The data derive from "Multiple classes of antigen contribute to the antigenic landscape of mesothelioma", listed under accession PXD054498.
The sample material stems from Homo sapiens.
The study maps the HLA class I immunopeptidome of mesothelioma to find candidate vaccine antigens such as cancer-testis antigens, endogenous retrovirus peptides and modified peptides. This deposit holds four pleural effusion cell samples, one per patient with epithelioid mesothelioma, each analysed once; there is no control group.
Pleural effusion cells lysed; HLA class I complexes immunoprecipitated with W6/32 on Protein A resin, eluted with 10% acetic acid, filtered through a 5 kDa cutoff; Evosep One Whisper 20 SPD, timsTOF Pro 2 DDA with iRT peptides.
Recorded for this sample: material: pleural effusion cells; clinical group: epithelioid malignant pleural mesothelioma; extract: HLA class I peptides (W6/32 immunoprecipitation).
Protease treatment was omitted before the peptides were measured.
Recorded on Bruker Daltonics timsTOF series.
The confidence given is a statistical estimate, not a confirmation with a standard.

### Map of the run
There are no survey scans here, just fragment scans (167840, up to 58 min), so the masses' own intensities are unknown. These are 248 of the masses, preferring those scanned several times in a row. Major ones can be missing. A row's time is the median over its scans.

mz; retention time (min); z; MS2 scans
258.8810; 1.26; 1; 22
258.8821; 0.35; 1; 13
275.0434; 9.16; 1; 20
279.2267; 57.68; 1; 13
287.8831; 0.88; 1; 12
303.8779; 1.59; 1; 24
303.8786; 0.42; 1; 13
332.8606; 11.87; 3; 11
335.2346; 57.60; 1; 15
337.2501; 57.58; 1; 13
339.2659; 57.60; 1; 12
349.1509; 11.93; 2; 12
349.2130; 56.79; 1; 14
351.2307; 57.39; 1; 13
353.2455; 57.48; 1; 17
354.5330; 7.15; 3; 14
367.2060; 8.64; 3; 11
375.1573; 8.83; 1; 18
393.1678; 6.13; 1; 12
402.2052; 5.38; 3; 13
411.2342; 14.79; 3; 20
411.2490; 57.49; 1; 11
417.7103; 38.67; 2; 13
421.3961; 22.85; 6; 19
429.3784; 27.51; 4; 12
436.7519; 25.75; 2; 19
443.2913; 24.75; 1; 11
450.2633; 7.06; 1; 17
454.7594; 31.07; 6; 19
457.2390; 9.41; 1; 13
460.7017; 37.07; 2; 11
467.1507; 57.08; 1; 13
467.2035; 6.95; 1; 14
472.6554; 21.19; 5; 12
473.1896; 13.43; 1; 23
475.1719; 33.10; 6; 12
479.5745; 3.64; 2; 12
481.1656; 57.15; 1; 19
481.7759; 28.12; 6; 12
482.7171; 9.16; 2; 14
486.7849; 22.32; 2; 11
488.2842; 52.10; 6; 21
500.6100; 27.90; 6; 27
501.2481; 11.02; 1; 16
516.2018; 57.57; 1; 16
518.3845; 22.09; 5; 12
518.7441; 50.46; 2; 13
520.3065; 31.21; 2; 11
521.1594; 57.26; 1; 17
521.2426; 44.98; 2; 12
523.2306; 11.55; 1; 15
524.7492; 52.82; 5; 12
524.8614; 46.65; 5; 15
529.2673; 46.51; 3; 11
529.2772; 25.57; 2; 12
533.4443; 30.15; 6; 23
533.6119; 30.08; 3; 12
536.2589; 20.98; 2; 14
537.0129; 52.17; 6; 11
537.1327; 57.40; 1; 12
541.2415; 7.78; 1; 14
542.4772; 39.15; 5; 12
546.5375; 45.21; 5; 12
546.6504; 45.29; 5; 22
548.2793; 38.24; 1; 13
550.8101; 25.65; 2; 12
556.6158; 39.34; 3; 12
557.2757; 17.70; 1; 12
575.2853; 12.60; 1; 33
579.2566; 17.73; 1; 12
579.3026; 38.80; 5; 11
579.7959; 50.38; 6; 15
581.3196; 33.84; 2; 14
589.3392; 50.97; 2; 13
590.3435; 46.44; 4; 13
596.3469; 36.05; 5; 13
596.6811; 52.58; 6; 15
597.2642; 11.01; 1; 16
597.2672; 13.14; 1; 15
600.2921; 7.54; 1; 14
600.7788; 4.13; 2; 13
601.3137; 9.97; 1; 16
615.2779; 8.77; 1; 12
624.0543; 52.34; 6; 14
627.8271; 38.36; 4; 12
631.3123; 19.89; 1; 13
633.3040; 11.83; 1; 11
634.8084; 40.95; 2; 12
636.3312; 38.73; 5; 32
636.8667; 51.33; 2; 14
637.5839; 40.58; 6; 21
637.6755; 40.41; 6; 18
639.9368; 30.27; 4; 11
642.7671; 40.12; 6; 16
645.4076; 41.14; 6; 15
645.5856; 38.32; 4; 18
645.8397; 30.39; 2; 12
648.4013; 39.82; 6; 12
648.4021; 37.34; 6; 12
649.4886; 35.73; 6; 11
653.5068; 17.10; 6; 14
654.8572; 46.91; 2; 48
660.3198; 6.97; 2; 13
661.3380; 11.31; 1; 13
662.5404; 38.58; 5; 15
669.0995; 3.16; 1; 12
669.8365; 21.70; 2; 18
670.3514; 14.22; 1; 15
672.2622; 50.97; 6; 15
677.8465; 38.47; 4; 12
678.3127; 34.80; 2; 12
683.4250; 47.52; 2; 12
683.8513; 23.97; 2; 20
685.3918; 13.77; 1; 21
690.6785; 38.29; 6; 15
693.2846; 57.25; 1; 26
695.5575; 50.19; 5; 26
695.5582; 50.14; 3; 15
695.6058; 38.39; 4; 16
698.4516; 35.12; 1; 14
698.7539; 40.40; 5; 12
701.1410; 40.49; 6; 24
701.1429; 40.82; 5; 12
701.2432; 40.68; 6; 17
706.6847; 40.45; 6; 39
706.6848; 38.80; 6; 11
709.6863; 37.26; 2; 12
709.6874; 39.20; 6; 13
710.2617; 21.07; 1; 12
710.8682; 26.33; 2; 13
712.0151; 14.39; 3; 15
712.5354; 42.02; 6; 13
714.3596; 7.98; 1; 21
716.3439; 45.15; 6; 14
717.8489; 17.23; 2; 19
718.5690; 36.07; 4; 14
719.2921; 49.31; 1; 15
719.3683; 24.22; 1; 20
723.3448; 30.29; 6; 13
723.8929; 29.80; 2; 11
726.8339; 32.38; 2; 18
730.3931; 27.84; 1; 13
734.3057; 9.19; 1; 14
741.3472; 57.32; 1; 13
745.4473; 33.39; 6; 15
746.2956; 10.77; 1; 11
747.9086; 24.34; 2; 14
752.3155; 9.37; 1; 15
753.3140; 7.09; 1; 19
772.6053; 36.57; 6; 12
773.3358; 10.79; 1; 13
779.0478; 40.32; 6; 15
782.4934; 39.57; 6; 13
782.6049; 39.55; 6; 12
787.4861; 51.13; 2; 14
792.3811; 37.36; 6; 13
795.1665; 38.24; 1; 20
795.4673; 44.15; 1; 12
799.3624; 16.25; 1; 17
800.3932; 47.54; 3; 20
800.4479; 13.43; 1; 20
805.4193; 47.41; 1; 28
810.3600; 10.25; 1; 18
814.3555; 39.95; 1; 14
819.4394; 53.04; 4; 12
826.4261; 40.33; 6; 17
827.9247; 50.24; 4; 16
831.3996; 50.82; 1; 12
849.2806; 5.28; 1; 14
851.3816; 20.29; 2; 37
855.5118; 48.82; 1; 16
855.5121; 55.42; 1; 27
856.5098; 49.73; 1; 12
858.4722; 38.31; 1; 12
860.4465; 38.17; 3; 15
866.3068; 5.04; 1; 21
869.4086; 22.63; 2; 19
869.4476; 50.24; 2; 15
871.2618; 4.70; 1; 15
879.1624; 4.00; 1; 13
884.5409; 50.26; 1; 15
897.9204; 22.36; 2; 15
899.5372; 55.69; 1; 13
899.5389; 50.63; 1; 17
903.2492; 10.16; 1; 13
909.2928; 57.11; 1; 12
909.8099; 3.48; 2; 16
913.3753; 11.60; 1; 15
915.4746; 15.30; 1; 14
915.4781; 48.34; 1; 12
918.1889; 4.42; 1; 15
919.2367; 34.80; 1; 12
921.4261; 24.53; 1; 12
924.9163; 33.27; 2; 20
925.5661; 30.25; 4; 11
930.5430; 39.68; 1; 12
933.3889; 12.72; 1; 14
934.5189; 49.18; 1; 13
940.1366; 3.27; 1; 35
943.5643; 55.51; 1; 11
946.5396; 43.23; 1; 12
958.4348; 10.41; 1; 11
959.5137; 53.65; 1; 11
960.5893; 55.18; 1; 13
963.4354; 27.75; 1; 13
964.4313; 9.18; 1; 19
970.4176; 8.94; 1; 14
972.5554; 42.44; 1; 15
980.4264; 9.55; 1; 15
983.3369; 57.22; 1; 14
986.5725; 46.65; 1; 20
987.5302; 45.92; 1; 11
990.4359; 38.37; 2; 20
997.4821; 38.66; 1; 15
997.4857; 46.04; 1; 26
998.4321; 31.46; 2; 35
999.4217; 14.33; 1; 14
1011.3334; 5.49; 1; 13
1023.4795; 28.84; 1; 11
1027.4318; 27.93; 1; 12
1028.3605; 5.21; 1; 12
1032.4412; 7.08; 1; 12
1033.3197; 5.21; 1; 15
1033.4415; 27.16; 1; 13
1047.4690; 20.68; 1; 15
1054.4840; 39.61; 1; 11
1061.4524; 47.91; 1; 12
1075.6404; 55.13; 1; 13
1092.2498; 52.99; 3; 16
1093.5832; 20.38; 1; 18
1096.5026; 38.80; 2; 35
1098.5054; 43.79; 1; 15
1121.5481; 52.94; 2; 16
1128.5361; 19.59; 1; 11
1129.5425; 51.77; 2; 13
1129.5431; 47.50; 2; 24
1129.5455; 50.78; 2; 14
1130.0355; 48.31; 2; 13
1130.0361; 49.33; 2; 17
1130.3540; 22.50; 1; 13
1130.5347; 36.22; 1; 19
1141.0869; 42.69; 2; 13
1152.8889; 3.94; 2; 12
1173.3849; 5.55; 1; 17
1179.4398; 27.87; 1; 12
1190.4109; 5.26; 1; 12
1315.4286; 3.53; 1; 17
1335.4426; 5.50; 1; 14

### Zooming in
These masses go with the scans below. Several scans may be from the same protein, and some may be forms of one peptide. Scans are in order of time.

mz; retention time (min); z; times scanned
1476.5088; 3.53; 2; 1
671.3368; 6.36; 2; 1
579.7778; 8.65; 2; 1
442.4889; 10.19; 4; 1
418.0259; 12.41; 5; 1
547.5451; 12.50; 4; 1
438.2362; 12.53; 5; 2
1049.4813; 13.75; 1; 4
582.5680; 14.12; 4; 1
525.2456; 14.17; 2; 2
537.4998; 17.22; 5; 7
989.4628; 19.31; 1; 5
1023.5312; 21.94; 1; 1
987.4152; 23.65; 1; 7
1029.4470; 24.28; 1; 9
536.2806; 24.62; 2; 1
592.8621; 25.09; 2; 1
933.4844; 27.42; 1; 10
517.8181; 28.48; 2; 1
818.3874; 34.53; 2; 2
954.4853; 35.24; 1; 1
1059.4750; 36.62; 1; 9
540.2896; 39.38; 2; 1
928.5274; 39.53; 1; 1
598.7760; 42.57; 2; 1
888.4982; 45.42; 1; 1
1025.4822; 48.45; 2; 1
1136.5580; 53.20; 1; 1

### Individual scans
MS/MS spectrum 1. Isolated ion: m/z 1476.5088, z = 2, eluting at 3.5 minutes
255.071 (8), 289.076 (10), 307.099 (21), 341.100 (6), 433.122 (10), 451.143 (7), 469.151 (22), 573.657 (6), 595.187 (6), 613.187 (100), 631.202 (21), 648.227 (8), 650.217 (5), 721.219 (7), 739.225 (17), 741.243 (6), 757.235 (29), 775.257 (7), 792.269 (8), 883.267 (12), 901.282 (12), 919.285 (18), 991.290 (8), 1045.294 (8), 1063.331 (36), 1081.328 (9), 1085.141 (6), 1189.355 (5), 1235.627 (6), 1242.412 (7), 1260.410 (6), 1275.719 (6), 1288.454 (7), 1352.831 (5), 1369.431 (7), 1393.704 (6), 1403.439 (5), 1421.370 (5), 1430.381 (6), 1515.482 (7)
Interpreted peaks: no assignments
Match: not identified

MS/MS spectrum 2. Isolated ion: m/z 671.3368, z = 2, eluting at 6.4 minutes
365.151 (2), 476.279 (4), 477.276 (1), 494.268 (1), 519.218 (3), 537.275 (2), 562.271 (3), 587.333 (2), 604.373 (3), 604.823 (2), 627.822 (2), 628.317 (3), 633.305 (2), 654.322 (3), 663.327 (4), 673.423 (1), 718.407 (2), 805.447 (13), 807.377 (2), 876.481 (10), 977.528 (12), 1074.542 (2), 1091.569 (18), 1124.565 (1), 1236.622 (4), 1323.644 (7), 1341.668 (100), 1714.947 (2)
Interpreted peaks:
- y4+, 476.28
- y5+ +K, 604.37
- y6+ +N, 718.41
- y7+ +S, 805.45
- y8+ +A, 876.48
- y9+ +T, 977.53
- y10+ +N, 1091.57
- y11++ +Y, 627.82
- b10++, 562.27
- b11+ +L, 1236.62
- y10-NH3+, 1074.54
- b5-H2O+, 519.22
- precursor+, 1341.67
- y4+ isotope, 477.28
Match: SYNTASNKTRLS [99%]
From: Large ribosomal subunit protein eL34 (RPL34, P49207)

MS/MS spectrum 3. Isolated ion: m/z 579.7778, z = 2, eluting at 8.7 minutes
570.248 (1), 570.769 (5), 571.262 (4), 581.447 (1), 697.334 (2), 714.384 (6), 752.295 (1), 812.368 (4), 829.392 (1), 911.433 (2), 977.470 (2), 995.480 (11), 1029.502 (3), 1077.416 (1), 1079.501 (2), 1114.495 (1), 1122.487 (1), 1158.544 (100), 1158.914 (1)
Interpreted peaks:
- y5+, 714.38
- y6+ +D, 829.39
- y8+ +TV, 1029.50
- b8+, 977.47
- y5-NH3+, 697.33
- y6-NH3+, 812.37
- y7-NH3+, 911.43
- precursor-H2O++, 570.77
- precursor-NH3++, 571.26
- precursor+, 1158.54
Match: ETVDGYRRY [99%]
From: Exocyst complex component 6 (EXOC6, Q8TAG9)

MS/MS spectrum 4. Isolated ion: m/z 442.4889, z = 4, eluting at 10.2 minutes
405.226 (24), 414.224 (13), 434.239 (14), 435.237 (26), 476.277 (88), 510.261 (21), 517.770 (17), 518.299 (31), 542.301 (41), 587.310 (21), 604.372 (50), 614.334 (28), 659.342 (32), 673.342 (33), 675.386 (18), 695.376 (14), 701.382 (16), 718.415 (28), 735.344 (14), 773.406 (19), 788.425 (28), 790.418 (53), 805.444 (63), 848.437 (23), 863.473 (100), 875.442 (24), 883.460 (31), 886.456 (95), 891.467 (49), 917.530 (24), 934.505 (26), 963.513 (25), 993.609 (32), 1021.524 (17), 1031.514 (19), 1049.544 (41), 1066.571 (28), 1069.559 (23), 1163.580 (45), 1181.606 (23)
Compared with scan 2, this peptide measures about 425.27 Da heavier. Recurring here: that scan's y4+, y5+, y6+ and y7+.
Interpreted peaks:
- y4+, 476.28
- y5+ +K, 604.37
- y6+ +N, 718.42
- y7+ +S, 805.44
- b6+, 790.42
- b7+ +T, 891.47
- b9+ +AS, 1049.54
- b10+ +N, 1163.58
- y6-NH3+, 701.38
- y7-NH3+, 788.43
- b6-NH3+, 773.41
- b9-H2O+, 1031.51
- a7+, 863.47
Match: RRLSYNTASNKTRLS [85%]
From: Large ribosomal subunit protein eL34 (RPL34, P49207)

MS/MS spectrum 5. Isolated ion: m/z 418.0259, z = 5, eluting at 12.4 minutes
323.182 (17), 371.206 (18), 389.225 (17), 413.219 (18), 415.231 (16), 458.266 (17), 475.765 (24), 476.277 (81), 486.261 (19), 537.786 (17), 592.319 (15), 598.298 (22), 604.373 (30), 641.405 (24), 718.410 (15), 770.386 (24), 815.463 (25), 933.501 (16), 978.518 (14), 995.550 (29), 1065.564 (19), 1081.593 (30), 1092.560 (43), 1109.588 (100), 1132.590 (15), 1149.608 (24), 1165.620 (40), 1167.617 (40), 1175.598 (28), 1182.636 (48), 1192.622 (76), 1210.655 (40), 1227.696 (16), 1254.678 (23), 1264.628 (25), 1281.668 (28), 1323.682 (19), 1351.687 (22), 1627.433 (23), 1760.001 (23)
Against scan 4, the neutral mass is about 319.17 Da heavier. Recurring here: scan 4's y5+ and y6+. Moved by the same mass: that scan's b6+ to 1109.59 (b8+ here), b7+ to 1210.66 (b9+ here).
Interpreted peaks:
- y5+, 604.37
- y6+ +N, 718.41
- y11+, 1254.68
- b3+ +YRR, 476.28
- b7+, 995.55
- b8+ +N, 1109.59
- b9+ +T, 1210.66
- b10+ +A, 1281.67
- y10-NH3++, 537.79
- y12-H2O+, 1323.68
- b3-H2O+, 458.27
- b6-NH3+, 815.46
- b7-NH3+, 978.52
- b8-NH3+, 1092.56
- b9-H2O+, 1192.62
- b10-NH3+, 1264.63
- b11-NH3+, 1351.69
- a8+, 1081.59
- a9+, 1182.64
Match: YRRRLSYNTASNKTRLS [99%]
From: Large ribosomal subunit protein eL34 (RPL34, P49207)

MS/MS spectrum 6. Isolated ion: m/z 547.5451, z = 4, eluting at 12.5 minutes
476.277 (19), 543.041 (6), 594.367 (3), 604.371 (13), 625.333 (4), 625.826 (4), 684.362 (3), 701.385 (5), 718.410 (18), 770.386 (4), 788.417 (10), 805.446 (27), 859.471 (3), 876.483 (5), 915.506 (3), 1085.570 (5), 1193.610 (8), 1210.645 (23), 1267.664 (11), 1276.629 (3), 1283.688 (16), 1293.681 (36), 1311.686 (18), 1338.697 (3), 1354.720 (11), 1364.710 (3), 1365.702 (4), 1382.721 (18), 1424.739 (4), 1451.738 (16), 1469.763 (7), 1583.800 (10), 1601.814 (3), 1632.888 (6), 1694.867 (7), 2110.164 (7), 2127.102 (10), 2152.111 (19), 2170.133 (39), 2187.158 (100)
Against scan 5, this peptide measures about 101.06 Da heavier. Recurring here: that scan's y5+ and y6+. Shifted by that mass: scan 5's b8+ to 1210.65 (b9+ here), b9+ to 1311.69 (b10+ here), b10+ to 1382.72 (b11+ here).
Interpreted peaks:
- y4+, 476.28
- y5+ +K, 604.37
- y6+ +N, 718.41
- y7+ +S, 805.45
- y8+ +A, 876.48
- b9+, 1210.65
- b10+ +T, 1311.69
- b11+ +A, 1382.72
- b12+ +S, 1469.76
- b13+ +N, 1583.80
- y6-NH3+, 701.39
- y7-NH3+, 788.42
- y8-NH3+, 859.47
- b7-H2O+, 915.51
- b9-NH3+, 1193.61
- b10-H2O+, 1293.68
- b11-H2O+, 1364.71
- b11-NH3+, 1365.70
- b12-H2O+, 1451.74
- b14-NH3+, 1694.87
- a10+, 1283.69
- a11+, 1354.72
- precursor-H2O++++, 543.04
- precursor+, 2187.16
Match: TYRRRLSYNTASNKTRLS [90%]
From: Large ribosomal subunit protein eL34 (RPL34, P49207)

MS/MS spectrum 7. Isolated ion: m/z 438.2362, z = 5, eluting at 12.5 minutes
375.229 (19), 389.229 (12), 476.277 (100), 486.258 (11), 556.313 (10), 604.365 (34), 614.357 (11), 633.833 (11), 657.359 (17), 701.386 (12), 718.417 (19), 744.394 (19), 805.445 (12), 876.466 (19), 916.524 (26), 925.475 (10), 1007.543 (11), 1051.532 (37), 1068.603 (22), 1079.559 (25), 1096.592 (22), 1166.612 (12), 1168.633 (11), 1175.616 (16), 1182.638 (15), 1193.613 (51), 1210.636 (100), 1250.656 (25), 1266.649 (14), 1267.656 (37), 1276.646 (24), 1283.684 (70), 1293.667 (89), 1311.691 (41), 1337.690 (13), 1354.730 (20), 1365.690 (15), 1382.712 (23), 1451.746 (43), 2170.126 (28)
Same neutral mass as scan 6, at another charge and at about the same time. Shared peaks include that scan's b9+, b10+, b11+, y4+, y5+, y6+, y7+ and y8+.
Interpreted peaks:
- y3+ +RLS, 375.23
- y4+ +T, 476.28
- y5+ +K, 604.37
- y6+ +N, 718.42
- y7+ +S, 805.45
- y8+ +A, 876.47
- b8+, 1096.59
- b9+ +N, 1210.64
- b10+ +T, 1311.69
- b11+ +A, 1382.71
- y6-NH3+, 701.39
- b7-NH3+, 916.52
- b8-NH3+, 1079.56
- b9-NH3+, 1193.61
- b10-H2O+, 1293.67
- b11-NH3+, 1365.69
- b12-H2O+, 1451.75
- a8+, 1068.60
- a9+, 1182.64
- a10+, 1283.68
- a11+, 1354.73
Match: TYRRRLSYNTASNKTRLS [90%]
From: Large ribosomal subunit protein eL34 (RPL34, P49207)

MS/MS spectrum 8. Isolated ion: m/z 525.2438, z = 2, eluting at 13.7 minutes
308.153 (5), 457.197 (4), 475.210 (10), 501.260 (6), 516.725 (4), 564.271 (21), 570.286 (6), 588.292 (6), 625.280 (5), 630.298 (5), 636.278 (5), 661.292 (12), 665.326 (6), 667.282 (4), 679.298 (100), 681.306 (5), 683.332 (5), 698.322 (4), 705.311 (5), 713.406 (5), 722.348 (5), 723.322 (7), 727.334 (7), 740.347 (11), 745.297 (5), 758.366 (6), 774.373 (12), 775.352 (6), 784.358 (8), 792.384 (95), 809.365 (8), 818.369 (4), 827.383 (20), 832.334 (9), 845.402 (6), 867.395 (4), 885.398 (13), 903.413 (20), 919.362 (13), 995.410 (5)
Interpreted peaks:
- y5+, 564.27
- y6+ +D, 679.30
- y7+ +I, 792.38
- b7+, 758.37
- b8+ +S, 845.40
- y6-H2O+, 661.29
- y7-H2O+, 774.37
- y7-NH3+, 775.35
- y8-NH3+, 903.41
- b6-H2O+, 683.33
- b7-H2O+, 740.35
- b8-H2O+, 827.38
- precursor-NH3++, 516.73
Match: EQIDKSGSW [99%]
From: Tyrosine-protein phosphatase non-receptor type 1 (PTPN1, P18031)

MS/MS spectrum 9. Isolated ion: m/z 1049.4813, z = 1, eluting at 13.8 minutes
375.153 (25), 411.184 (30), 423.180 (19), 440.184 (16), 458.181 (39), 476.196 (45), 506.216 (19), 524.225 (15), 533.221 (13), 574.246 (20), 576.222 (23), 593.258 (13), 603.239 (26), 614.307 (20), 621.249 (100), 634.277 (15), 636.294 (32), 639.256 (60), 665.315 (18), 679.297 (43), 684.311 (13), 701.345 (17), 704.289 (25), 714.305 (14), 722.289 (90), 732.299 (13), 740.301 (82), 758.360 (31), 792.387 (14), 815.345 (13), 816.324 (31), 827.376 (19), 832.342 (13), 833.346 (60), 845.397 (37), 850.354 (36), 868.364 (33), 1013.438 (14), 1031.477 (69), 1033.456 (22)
The same neutral mass as scan 8, in a different charge state and at about the same time. Shared peaks include scan 8's b7+, b8+, y6+ and y7+.
Interpreted peaks:
- y6+, 679.30
- y7+ +I, 792.39
- b5+, 614.31
- b6+ +S, 701.35
- b7+ +G, 758.36
- b8+ +S, 845.40
- b6-NH3+, 684.31
- b8-H2O+, 827.38
- precursor-H2O+, 1031.48
Match: EQIDKSGSW [99%]
From: Tyrosine-protein phosphatase non-receptor type 1 (PTPN1, P18031)
Probable co-eluting peptide: DTTGTYTQY, 1+, precursor 1049.44. Ions: b4+ 375.15, y3+ 411.18, b5+ 476.20, y4+ 574.25, b6+ 639.26, b7+ 740.30, b8+ 868.36

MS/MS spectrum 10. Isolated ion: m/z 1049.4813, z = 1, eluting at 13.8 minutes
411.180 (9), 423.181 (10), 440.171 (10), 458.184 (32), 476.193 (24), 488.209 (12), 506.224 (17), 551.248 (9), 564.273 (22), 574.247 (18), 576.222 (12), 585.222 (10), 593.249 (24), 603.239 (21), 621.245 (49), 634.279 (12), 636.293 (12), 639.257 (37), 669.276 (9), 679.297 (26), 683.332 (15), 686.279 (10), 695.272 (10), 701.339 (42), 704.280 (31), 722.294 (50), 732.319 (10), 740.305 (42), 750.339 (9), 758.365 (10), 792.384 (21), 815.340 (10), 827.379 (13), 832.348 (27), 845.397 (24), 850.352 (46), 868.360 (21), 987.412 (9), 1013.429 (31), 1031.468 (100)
The same precursor as scan 9 and at about the same time. Recurring here: that scan's b6+, b7+, b8+, y6+ and y7+.
Interpreted peaks:
- y5+, 564.27
- y6+ +D, 679.30
- y7+ +I, 792.38
- b6+, 701.34
- b7+ +G, 758.37
- b8+ +S, 845.40
- b6-H2O+, 683.33
- b8-H2O+, 827.38
- precursor-H2O+, 1031.47
Match: EQIDKSGSW [99%]
From: Tyrosine-protein phosphatase non-receptor type 1 (PTPN1, P18031)
Probable co-eluting peptide: DTTGTYTQY, 1+, precursor 1049.44. Ions: y3+ 411.18, b5+ 476.19, y4+ 574.25, b6+ 639.26, y6+ 732.32, b7+ 740.31, b8+ 868.36

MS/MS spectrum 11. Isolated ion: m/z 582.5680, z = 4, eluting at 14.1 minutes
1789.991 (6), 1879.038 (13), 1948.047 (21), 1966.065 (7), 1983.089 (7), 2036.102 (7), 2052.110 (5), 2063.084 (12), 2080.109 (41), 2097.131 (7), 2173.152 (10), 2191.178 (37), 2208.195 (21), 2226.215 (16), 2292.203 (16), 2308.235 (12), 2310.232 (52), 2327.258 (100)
Interpreted peaks:
- b15+, 1879.04
- b16+ +S, 1966.07
- b17+ +N, 2080.11
- b18+ +K, 2208.20
- b14-H2O+, 1789.99
- b16-H2O+, 1948.05
- b17-NH3+, 2063.08
- b18-NH3+, 2191.18
- a17+, 2052.11
- precursor+, 2327.26
Match: VQRLTYRRRLSYNTASNKT [60%]
From: Large ribosomal subunit protein eL34 (RPL34, P49207), if the peptide is right

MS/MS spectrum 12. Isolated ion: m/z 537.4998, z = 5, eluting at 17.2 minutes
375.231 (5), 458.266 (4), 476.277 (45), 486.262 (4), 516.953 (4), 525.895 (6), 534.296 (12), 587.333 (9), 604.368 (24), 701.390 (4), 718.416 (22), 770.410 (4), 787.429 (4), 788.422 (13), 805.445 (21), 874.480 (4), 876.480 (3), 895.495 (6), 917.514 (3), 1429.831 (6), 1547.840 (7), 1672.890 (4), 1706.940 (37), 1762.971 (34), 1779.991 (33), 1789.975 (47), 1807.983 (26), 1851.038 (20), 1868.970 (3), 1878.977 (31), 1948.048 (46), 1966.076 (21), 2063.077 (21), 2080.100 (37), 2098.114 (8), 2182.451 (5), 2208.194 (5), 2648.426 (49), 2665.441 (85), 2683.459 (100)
Relative to scan 6, this peptide measures about 496.31 Da heavier. Shared peaks include that scan's y4+, y5+, y6+, y7+ and y8+. Shifted by that mass: scan 6's b9+ to 1706.94 (b13+ here), b10+ to 1807.98 (b14+ here), b12+ to 1966.08 (b16+ here), b13+ to 2080.10 (b17+ here).
Interpreted peaks:
- y3+ +RLS, 375.23
- y4+ +T, 476.28
- y5+ +K, 604.37
- y6+ +N, 718.42
- y7+ +S, 805.45
- y8+ +A, 876.48
- b7+, 917.51
- b11+, 1429.83
- b13+ +YN, 1706.94
- b14+ +T, 1807.98
- b16+ +AS, 1966.08
- b17+ +N, 2080.10
- b18+ +K, 2208.19
- b19+++ +T, 770.41
- y4-H2O+, 458.27
- y5-NH3+, 587.33
- y6-NH3+, 701.39
- y7-H2O+, 787.43
- y7-NH3+, 788.42
- b14-H2O+, 1789.98
- b14-H2O++, 895.50
- b16-H2O+, 1948.05
- b17-NH3+, 2063.08
- a14+, 1779.99
- precursor+, 2683.46
- int RLTY, 534.30
Match: VQRLTYRRRLSYNTASNKTRLS [90%]
From: Large ribosomal subunit protein eL34 (RPL34, P49207)

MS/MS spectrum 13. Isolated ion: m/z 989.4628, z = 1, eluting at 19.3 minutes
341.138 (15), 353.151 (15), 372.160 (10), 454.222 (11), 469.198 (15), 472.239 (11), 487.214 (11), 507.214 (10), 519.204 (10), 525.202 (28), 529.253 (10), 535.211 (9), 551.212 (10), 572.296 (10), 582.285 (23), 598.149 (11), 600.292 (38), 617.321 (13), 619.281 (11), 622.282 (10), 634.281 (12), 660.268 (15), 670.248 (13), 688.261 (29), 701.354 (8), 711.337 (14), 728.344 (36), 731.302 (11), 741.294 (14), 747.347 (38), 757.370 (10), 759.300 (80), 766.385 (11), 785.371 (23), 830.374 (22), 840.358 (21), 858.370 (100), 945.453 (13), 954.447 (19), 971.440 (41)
Interpreted peaks:
- y6+, 619.28
- y7+ +Q, 747.35
- b4+, 472.24
- b5+ +G, 529.25
- b6+ +A, 600.29
- b7+ +Q, 728.34
- b8+ +G, 785.37
- y3-H2O+, 372.16
- y8-H2O+, 858.37
- b4-H2O+, 454.22
- b6-H2O+, 582.29
- b7-NH3+, 711.34
- a6+, 572.30
- a8+, 757.37
- precursor-H2O+, 971.44
Match: LEQTGAQGW [99%]
From: BLOC-2 complex member HPS6 (HPS6, Q86YV9)
Probable co-eluting peptide: SHQGDYAVL, 1+, precursor 989.47. Ions: b3+ 353.15, b5+ 525.20, b6+ 688.26, b7+ 759.30

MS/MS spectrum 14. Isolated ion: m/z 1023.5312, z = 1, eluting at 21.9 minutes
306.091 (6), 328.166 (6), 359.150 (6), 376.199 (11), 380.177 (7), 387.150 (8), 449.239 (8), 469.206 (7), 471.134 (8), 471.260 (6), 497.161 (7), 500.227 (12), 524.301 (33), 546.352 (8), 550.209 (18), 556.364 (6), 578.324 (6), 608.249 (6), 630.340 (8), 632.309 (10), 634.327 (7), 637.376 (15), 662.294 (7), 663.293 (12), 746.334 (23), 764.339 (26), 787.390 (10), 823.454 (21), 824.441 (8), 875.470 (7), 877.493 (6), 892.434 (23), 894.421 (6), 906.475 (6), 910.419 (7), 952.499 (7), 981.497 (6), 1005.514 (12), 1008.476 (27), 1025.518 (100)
Interpreted peaks:
- y4+, 524.30
- y5+ +I, 637.38
- y7+ +GE, 823.45
- y8+ +E, 952.50
- b4+, 387.15
- b5+ +I, 500.23
- b6+ +Y, 663.29
- b7+ +T, 764.34
- b8+ +K, 892.43
- b7-H2O+, 746.33
- a4+, 359.15
- precursor-H2O+, 1005.51
Match: AEGEIYTKL [99%]
From: Exocyst complex component 6 (EXOC6, Q8TAG9)

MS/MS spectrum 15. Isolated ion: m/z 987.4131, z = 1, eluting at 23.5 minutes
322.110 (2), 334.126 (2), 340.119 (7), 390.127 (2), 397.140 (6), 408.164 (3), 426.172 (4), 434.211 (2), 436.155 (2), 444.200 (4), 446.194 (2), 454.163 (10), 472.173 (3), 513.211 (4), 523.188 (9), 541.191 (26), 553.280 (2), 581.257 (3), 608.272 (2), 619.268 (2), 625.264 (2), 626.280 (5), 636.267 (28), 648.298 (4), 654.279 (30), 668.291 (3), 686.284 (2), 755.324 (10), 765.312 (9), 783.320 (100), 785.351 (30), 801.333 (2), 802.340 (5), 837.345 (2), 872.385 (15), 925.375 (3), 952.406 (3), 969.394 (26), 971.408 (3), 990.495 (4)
Interpreted peaks:
- y6+, 648.30
- y7+ +H, 785.35
- y8+ +S, 872.39
- b3+ +DSH, 340.12
- b4+ +G, 397.14
- b5+ +G, 454.16
- b6+ +S, 541.19
- b7+ +L, 654.28
- b8+ +E, 783.32
- b5-H2O+, 436.16
- b6-H2O+, 523.19
- b7-H2O+, 636.27
- b8-H2O+, 765.31
- a5+, 426.17
- a7+, 626.28
- a8+, 755.32
- precursor-H2O+, 969.39
Match: DSHGGSLEW [99%]
From: GTP-binding protein 1 (GTPBP1, O00178)

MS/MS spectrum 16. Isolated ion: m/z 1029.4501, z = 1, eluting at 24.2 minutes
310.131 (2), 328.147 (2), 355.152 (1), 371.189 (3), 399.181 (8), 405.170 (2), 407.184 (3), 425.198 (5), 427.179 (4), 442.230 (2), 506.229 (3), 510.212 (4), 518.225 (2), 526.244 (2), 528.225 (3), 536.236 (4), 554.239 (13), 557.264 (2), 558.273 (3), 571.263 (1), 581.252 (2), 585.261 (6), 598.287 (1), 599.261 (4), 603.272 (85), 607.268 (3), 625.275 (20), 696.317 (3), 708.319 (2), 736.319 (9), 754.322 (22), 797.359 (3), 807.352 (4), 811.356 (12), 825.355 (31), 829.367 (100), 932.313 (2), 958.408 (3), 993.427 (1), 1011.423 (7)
Interpreted peaks:
- y3+ +EAW, 405.17
- y5+ +PT, 603.27
- y7+ +PE, 829.37
- y8+ +E, 958.41
- b4+, 427.18
- b6+ +PT, 625.28
- b7+ +E, 754.32
- b8+ +A, 825.36
- y5-H2O+, 585.26
- y7-H2O+, 811.36
- b6-H2O+, 607.27
- b8-H2O+, 807.35
- a4+, 399.18
- a8+, 797.36
- int EPT, 328.15
- int PEPT, 425.20
- int PEPTE, 554.24
Match: AEPEPTEAW [99%]
From: Protein 4.1 (EPB41, P11171)

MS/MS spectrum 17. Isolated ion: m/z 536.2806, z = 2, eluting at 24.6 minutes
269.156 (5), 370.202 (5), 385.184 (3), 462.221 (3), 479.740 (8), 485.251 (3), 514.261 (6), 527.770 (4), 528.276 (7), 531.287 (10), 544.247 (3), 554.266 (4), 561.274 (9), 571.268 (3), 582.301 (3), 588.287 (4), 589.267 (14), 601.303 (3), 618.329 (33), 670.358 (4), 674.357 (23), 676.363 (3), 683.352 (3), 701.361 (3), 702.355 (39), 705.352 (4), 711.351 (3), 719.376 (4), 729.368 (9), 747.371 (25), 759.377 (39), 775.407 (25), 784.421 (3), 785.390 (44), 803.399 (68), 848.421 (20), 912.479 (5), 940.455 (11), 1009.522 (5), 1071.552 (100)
Interpreted peaks:
- y2+ +HL, 269.16
- y3+ +T, 370.20
- y7+, 784.42
- b5+, 589.27
- b6+ +L, 702.36
- b7+ +T, 803.40
- b8+ +H, 940.46
- b5-H2O+, 571.27
- b7-H2O+, 785.39
- b8-NH3++, 462.22
- a5+, 561.27
- a6+, 674.36
- a7+, 775.41
- precursor-NH3++, 527.77
- precursor+, 1071.55
Match: MRDSVLTHL [99%]
From: ATP-binding cassette sub-family G member 1 (ABCG1, P45844)

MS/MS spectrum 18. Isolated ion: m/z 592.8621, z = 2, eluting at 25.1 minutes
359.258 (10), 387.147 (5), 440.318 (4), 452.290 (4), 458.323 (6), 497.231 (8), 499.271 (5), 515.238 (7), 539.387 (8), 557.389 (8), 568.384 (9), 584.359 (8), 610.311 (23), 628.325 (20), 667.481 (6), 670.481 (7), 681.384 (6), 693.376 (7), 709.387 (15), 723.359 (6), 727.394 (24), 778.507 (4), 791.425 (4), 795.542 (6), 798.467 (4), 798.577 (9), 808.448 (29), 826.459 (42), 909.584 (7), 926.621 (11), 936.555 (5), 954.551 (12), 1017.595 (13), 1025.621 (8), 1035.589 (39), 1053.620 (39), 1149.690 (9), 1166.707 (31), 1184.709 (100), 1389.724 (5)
Interpreted peaks:
- y3+ +KVL, 359.26
- y4+ +V, 458.32
- y5+ +V, 557.39
- y6+ +I, 670.48
- y7+ +K, 798.58
- y8+ +Q, 926.62
- b3+ +EEQ, 387.15
- b4+ +K, 515.24
- b5+ +I, 628.33
- b6+ +V, 727.39
- b7+ +V, 826.46
- b8+ +K, 954.55
- b9+ +V, 1053.62
- y4-H2O+, 440.32
- y8-NH3+, 909.58
- b4-H2O+, 497.23
- b5-H2O+, 610.31
- b6-H2O+, 709.39
- b7-H2O+, 808.45
- b8-H2O+, 936.56
- b9-H2O+, 1035.59
- a7+, 798.47
- a9+, 1025.62
- precursor-NH3++, 584.36
- precursor+, 1184.71
Match: EEQKIVVKVL [99%]
From: Large ribosomal subunit protein eL34 (RPL34, P49207)

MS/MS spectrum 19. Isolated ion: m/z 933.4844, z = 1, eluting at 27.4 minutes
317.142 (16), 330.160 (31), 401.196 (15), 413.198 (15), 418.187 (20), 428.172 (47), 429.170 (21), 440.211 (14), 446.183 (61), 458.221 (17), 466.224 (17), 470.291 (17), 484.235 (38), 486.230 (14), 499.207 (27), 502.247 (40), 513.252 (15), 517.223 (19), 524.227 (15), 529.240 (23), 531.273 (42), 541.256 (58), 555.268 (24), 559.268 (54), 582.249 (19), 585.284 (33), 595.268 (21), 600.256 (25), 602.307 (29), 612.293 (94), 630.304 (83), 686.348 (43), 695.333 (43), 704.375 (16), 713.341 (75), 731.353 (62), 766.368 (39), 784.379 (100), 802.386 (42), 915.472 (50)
Interpreted peaks:
- y7+, 704.38
- b3+ +TQS, 317.14
- b4+ +E, 446.18
- b5+ +L, 559.27
- b6+ +A, 630.30
- b7+ +T, 731.35
- b8+ +A, 802.39
- y5-H2O+, 470.29
- b4-H2O+, 428.17
- b5-H2O+, 541.26
- b6-H2O+, 612.29
- b7-H2O+, 713.34
- b8-H2O+, 784.38
- a4+, 418.19
- a5+, 531.27
- a6+, 602.31
- precursor-H2O+, 915.47
- int SEL, 330.16
- int SELA, 401.20
- int QSEL, 458.22
- b4-H2O+ isotope, 429.17
Match: TQSELATAL [98%]
From: Ubiquitin-like protein 7 (UBL7, Q96S82)

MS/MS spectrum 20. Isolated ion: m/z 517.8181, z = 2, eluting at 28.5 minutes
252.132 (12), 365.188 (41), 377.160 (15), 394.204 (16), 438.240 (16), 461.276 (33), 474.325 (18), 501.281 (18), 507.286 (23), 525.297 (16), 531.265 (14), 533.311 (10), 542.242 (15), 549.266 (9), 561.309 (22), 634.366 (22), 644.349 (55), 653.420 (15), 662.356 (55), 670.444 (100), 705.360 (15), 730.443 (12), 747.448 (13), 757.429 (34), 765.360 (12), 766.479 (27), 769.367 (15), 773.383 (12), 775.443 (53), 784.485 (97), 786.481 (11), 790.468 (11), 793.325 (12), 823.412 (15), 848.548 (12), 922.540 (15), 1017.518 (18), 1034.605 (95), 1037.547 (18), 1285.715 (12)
Interpreted peaks:
- y4+, 474.33
- y6+ +PV, 670.44
- y7+ +N, 784.49
- y8++ +H, 461.28
- b3+ +LHN, 365.19
- b5+ +PV, 561.31
- b6+ +T, 662.36
- b7+ +L, 775.44
- y6-NH3+, 653.42
- y7-H2O+, 766.48
- b6-H2O+, 644.35
- b7-H2O+, 757.43
- a5+, 533.31
- a6+, 634.37
- a7+, 747.45
Match: LHNPVTLKL [99%]
From: Probable ATP-dependent RNA helicase DDX56 (DDX56, Q9NY93)

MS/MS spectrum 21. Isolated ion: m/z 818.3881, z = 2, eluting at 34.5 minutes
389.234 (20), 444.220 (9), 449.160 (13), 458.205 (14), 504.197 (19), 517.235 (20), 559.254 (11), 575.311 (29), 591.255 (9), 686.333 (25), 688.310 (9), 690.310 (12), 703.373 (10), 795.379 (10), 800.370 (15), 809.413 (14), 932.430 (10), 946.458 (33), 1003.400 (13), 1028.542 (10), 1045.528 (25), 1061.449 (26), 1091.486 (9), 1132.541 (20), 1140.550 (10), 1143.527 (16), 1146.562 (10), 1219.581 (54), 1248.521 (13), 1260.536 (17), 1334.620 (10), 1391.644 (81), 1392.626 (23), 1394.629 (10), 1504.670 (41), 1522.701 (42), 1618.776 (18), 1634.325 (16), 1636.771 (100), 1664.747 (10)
Interpreted peaks:
- y3+ +KEL, 389.23
- y4+ +W, 575.31
- y5+ +Q, 703.37
- y7+ +QD, 946.46
- y8+ +V, 1045.53
- y9+ +S, 1132.54
- y10+ +S, 1219.58
- y11+ +D, 1334.62
- y12+ +G, 1391.64
- y13+ +M, 1522.70
- b5+, 504.20
- b6+ +S, 591.26
- b7+ +V, 690.31
- b10+ +QDQ, 1061.45
- b12++ +WK, 688.31
- b13+ +E, 1504.67
- y5-NH3+, 686.33
- b8-H2O+, 800.37
- int WKE, 444.22
- y12+ isotope, 1392.63
Match: IMGDSSVQDQWKEL [99%]
From: Tyrosine-protein phosphatase non-receptor type 1 (PTPN1, P18031)

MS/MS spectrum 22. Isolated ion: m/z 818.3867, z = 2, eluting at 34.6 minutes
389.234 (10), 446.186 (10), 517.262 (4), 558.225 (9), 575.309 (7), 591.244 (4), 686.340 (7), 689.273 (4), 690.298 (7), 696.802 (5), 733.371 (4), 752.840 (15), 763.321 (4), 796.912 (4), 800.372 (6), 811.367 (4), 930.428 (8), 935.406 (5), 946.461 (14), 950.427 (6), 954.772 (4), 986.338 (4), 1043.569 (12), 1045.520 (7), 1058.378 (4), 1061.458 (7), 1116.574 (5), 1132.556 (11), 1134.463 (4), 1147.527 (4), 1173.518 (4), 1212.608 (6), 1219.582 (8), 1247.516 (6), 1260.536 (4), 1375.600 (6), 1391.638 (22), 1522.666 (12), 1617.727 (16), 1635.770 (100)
Same precursor as scan 21 and at about the same time. Shared peaks include that scan's b10+, y3+, y4+, y7+, y8+, y9+, y10+ and y12+.
Interpreted peaks:
- y3+ +KEL, 389.23
- y4+ +W, 575.31
- y7+ +QDQ, 946.46
- y8+ +V, 1045.52
- y9+ +S, 1132.56
- y10+ +S, 1219.58
- y12+ +GD, 1391.64
- y13+ +M, 1522.67
- b6+, 591.24
- b7+ +V, 690.30
- b10+ +QDQ, 1061.46
- b11+ +W, 1247.52
- b12+ +K, 1375.60
- b13++ +E, 752.84
- y5-NH3+, 686.34
- b8-H2O+, 800.37
- precursor+, 1635.77
- int QDQW, 558.23
Match: IMGDSSVQDQWKEL [99%]
From: Tyrosine-protein phosphatase non-receptor type 1 (PTPN1, P18031)

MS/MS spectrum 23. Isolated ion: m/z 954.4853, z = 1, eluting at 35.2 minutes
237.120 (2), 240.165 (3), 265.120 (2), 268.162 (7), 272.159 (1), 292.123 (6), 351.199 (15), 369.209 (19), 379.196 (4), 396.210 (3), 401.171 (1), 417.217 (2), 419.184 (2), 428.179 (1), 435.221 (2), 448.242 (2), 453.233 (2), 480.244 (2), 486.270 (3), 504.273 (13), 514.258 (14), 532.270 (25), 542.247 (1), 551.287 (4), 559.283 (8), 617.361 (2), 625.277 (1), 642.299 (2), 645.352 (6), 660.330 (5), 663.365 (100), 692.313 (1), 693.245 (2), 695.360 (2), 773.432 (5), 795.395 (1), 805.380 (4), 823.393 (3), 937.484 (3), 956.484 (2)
Interpreted peaks:
- y3+ +TYI, 396.21
- y6+ +PGI, 663.37
- b5+, 559.28
- b6+ +T, 660.33
- b7+ +Y, 823.39
- y6-H2O+, 645.35
- b7-H2O+, 805.38
- a7+, 795.40
- int TY-CO, 237.12
- int TY, 265.12
- int PGI, 268.16
- int GIT, 272.16
- int PGIT, 369.21
- int GITY, 435.22
- int PGITY, 532.27
Match: YQPGITYI [98%]
From: Protein argonaute-3 (AGO3, Q9H9G7) (or a close relative)

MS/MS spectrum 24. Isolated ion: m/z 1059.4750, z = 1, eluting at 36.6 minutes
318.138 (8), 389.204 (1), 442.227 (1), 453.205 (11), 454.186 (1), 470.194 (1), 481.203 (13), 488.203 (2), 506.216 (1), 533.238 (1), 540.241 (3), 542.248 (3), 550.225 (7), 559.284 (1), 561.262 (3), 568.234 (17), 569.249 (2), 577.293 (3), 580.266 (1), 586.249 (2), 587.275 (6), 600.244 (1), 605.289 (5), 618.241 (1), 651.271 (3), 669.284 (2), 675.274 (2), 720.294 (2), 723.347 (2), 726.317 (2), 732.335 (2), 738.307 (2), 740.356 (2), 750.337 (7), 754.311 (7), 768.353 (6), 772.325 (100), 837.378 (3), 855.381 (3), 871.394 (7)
Interpreted peaks:
- y5+, 675.27
- y6+ +P, 772.33
- y7+ +V, 871.39
- b5+, 442.23
- b6+ +Y, 605.29
- b7+ +Y, 768.35
- b8+ +S, 855.38
- y4-H2O+, 600.24
- y6-H2O+, 754.31
- b6-H2O+, 587.28
- b7-H2O+, 750.34
- b8-H2O+, 837.38
- a6+, 577.29
- a7+, 740.36
- int PGY, 318.14
- int PGYY, 481.20
- int PGYYS, 568.23
Match: STVPGYYSW [99%]
From: Caspase-7 (CASP7, P55210)

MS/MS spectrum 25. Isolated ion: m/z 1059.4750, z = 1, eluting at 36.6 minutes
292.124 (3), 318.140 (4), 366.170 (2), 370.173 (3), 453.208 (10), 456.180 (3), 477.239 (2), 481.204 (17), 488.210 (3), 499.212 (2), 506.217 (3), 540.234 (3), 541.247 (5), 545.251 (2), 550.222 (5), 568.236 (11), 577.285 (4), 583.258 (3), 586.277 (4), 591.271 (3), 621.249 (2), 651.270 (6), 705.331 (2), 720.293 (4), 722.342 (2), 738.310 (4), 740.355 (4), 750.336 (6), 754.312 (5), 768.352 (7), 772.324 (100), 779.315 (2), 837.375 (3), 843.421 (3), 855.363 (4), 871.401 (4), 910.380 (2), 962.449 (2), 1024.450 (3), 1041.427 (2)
Same precursor as scan 24 and at about the same time. The peaks in common include scan 24's b7+, b8+, y6+ and y7+.
Interpreted peaks:
- y2+ +SW, 292.12
- y6+, 772.32
- y7+ +V, 871.40
- b7+, 768.35
- b8+ +S, 855.36
- y6-H2O+, 754.31
- b7-H2O+, 750.34
- b8-H2O+, 837.38
- a7+, 740.36
- precursor-H2O+, 1041.43
- int PGY, 318.14
- int PGYY, 481.20
- int PGYYS, 568.24
Match: STVPGYYSW [98%]
From: Caspase-7 (CASP7, P55210)

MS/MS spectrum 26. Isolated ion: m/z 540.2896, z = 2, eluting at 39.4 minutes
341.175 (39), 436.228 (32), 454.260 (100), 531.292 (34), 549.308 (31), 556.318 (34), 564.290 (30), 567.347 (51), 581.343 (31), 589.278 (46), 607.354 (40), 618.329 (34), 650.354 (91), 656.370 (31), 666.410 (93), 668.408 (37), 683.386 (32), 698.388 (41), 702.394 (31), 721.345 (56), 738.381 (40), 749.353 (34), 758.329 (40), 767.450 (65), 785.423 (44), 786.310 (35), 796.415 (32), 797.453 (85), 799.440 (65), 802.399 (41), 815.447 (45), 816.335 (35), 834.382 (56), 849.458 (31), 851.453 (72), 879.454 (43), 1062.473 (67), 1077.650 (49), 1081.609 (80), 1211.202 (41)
Interpreted peaks:
- b3+ +PDK, 341.18
- b4+ +L, 454.26
- b5+ +I, 567.35
- b6+ +V, 666.41
- b7+ +M, 797.45
- y7-H2O+, 849.46
- precursor-H2O++, 531.29
Match: PDKLIVMTY [90%]
From: EH domain-binding protein 1-like protein 1 (EHBP1L1, Q8N3D4)

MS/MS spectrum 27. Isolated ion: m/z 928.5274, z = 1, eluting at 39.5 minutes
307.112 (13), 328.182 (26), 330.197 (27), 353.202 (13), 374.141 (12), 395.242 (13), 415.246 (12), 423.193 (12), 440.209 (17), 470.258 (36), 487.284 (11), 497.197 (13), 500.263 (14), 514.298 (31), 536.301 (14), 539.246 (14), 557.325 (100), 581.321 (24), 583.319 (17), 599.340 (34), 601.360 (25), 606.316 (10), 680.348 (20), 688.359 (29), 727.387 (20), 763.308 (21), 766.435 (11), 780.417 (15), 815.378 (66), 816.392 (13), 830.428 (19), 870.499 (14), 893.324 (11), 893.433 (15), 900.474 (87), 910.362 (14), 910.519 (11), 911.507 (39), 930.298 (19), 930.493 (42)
Interpreted peaks:
- y3+ +PTL, 330.20
- y6+ +IGT, 601.36
- b3+ +EVV, 328.18
- b6+ +IGT, 599.34
- y5-H2O+, 470.26
- b6-H2O+, 581.32
- precursor-H2O+, 910.52
- precursor-NH3+, 911.51
Match: EVVIGTPTL [75%]
From: ATPase family gene 2 protein homolog B (AFG2B, Q9BVQ7), if the peptide is right

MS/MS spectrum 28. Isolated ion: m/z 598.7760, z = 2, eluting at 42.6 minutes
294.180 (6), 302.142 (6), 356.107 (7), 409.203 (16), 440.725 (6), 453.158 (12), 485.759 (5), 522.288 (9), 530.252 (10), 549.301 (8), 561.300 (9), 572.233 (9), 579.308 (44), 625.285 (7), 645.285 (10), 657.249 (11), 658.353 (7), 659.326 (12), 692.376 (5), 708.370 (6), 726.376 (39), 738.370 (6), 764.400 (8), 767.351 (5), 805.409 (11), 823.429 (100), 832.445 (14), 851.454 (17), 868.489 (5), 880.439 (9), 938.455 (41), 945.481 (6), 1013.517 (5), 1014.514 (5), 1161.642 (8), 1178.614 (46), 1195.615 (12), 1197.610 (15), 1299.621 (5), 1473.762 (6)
Interpreted peaks:
- y2+ +KF, 294.18
- y3+ +D, 409.20
- y4+ +L, 522.29
- y5+ +G, 579.31
- y6+ +F, 726.38
- y7+ +P, 823.43
- y8+ +D, 938.46
- y5-H2O+, 561.30
- y6-H2O+, 708.37
- b3-H2O+, 356.11
- b4-H2O+, 453.16
- b6-H2O+, 657.25
- int PFG, 302.14
- int PFGLD, 530.25
- int PFGLDK, 658.35
Match: EEDPFGLDKF [99%]
From: SNW domain-containing protein 1 (SNW1, Q13573)

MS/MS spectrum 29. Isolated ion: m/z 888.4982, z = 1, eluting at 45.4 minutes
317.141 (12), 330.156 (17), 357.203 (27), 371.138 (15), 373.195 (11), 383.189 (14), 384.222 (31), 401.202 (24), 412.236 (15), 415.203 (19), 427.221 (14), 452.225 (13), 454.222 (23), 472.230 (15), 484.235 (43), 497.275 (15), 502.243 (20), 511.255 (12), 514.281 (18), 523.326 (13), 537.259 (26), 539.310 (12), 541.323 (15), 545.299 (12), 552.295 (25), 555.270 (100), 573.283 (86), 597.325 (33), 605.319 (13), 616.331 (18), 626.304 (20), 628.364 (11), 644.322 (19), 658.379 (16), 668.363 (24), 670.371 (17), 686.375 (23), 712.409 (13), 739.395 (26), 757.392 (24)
Interpreted peaks:
- b3+ +SEL, 330.16
- b4+ +A, 401.20
- b5+ +T, 502.24
- b6+ +A, 573.28
- b7+ +L, 686.38
- b8+ +A, 757.39
- y6-H2O+, 541.32
- b4-H2O+, 383.19
- b5-H2O+, 484.24
- b6-H2O+, 555.27
- b7-H2O+, 668.36
- b8-H2O+, 739.40
- a7+, 658.38
- int LATA, 357.20
Match: SELATALAL [65%] or TDALTAIAL [35%]
From: Ubiquitin-like protein 7 (UBL7, Q96S82), if the peptide is right

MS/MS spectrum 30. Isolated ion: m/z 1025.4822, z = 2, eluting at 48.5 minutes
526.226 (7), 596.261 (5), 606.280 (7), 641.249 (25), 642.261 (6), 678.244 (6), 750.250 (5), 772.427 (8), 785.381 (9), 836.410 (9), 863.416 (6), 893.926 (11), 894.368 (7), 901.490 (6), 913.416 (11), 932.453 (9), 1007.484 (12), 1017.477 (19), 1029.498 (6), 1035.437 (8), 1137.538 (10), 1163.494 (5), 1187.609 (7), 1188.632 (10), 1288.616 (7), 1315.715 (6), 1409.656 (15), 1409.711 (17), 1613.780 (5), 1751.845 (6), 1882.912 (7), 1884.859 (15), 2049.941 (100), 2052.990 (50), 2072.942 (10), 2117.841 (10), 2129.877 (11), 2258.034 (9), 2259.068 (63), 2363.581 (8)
Interpreted peaks:
- y6+, 785.38
- y7+ +Q, 913.42
- y12+, 1409.71
- y14++ +FD, 836.41
- b4+, 526.23
- b5+ +D, 641.25
- b10+, 1137.54
- b16+, 1884.86
- precursor+, 2049.94
- b5+ isotope, 642.26
Match: TYNFDPTANLQTKEFNF [90%]
From: Importin subunit alpha-4 (KPNA3, O00505)

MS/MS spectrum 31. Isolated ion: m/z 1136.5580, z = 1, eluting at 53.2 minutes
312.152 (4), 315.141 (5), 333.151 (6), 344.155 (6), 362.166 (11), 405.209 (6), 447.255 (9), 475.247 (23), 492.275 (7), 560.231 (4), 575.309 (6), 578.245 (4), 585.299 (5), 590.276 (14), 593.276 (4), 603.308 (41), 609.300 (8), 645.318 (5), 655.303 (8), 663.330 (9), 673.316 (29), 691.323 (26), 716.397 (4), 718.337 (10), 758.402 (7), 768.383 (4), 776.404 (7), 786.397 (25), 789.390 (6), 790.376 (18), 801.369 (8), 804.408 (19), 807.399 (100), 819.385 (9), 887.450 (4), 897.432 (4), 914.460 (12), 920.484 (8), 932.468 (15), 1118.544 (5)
Interpreted peaks:
- y2+ +QW, 333.15
- y4+ +YL, 609.30
- y6+ +PT, 807.40
- y7+ +I, 920.48
- b6+, 691.32
- b7+ +L, 804.41
- b8+ +Q, 932.47
- y2-H2O+, 315.14
- y6-H2O+, 789.39
- y6-NH3+, 790.38
- b6-H2O+, 673.32
- b7-H2O+, 786.40
- b8-H2O+, 914.46
- a6+, 663.33
- a7+, 776.40
- precursor-H2O+, 1118.54
- int PTY-H2O, 344.16
- int PTY, 362.17
- int YLQ, 405.21
- int IPTY, 475.25
- int PTYLQ, 603.31
Match: DTIPTYLQW [99%]
From: ATP-binding cassette sub-family G member 1 (ABCG1, P45844)

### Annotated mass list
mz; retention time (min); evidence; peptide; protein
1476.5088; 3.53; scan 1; unlabelled; -
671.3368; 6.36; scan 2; SYNTASNKTRLS; RPL34
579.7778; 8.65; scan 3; ETVDGYRRY; EXOC6
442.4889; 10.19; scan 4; RRLSYNTASNKTRLS; RPL34
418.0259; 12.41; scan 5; YRRRLSYNTASNKTRLS; RPL34
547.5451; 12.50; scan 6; TYRRRLSYNTASNKTRLS; RPL34
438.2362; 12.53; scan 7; TYRRRLSYNTASNKTRLS; RPL34
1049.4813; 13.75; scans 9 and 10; EQIDKSGSW; PTPN1
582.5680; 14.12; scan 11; VQRLTYRRRLSYNTASNKT (uncertain); RPL34, if the peptide is right
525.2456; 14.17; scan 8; EQIDKSGSW; PTPN1
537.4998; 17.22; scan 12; VQRLTYRRRLSYNTASNKTRLS; RPL34
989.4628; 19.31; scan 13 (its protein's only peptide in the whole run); LEQTGAQGW; HPS6 (rests on one peptide)
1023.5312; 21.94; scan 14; AEGEIYTKL; EXOC6
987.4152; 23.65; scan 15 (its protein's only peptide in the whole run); DSHGGSLEW; GTPBP1 (rests on one peptide)
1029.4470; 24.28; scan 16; AEPEPTEAW; EPB41
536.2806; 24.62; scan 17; MRDSVLTHL; ABCG1
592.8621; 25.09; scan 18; EEQKIVVKVL; RPL34
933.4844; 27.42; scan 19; TQSELATAL; UBL7
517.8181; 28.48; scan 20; LHNPVTLKL; DDX56
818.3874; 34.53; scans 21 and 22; IMGDSSVQDQWKEL; PTPN1
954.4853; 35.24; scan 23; YQPGITYI; AGO3 (or a close relative)
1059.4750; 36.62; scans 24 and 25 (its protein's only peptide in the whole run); STVPGYYSW; CASP7 (rests on one peptide)
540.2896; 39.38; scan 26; PDKLIVMTY; EHBP1L1
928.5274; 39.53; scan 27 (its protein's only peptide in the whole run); EVVIGTPTL (uncertain); AFG2B, if the peptide is right (rests on one peptide)
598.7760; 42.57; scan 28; EEDPFGLDKF; SNW1
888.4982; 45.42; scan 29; SELATALAL (uncertain); UBL7, if the peptide is right
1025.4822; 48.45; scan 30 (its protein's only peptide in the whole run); TYNFDPTANLQTKEFNF; KPNA3 (rests on one peptide)
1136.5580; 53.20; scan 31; DTIPTYLQW; ABCG1

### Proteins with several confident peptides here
- Scans 2, 4, 5, 6, 7, 12 and 18: 6 peptides of Large ribosomal subunit protein eL34 (RPL34, P49207). These scans cover residues 2-23 and 98-107 of its 117 residues. Scan 11 may belong here too.
- Scans 3 and 14: 2 peptides of Exocyst complex component 6 (EXOC6, Q8TAG9). These scans cover residues 326-334 and 597-605 of its 804 residues.
- Scans 8, 9, 10, 21 and 22: 2 peptides of Tyrosine-protein phosphatase non-receptor type 1 (PTPN1, P18031). These scans cover residues 8-16 and 281-294 of its 435 residues.
- Scans 17 and 31: 2 peptides of ATP-binding cassette sub-family G member 1 (ABCG1, P45844). These scans cover residues 417-425 and 587-595 of its 678 residues.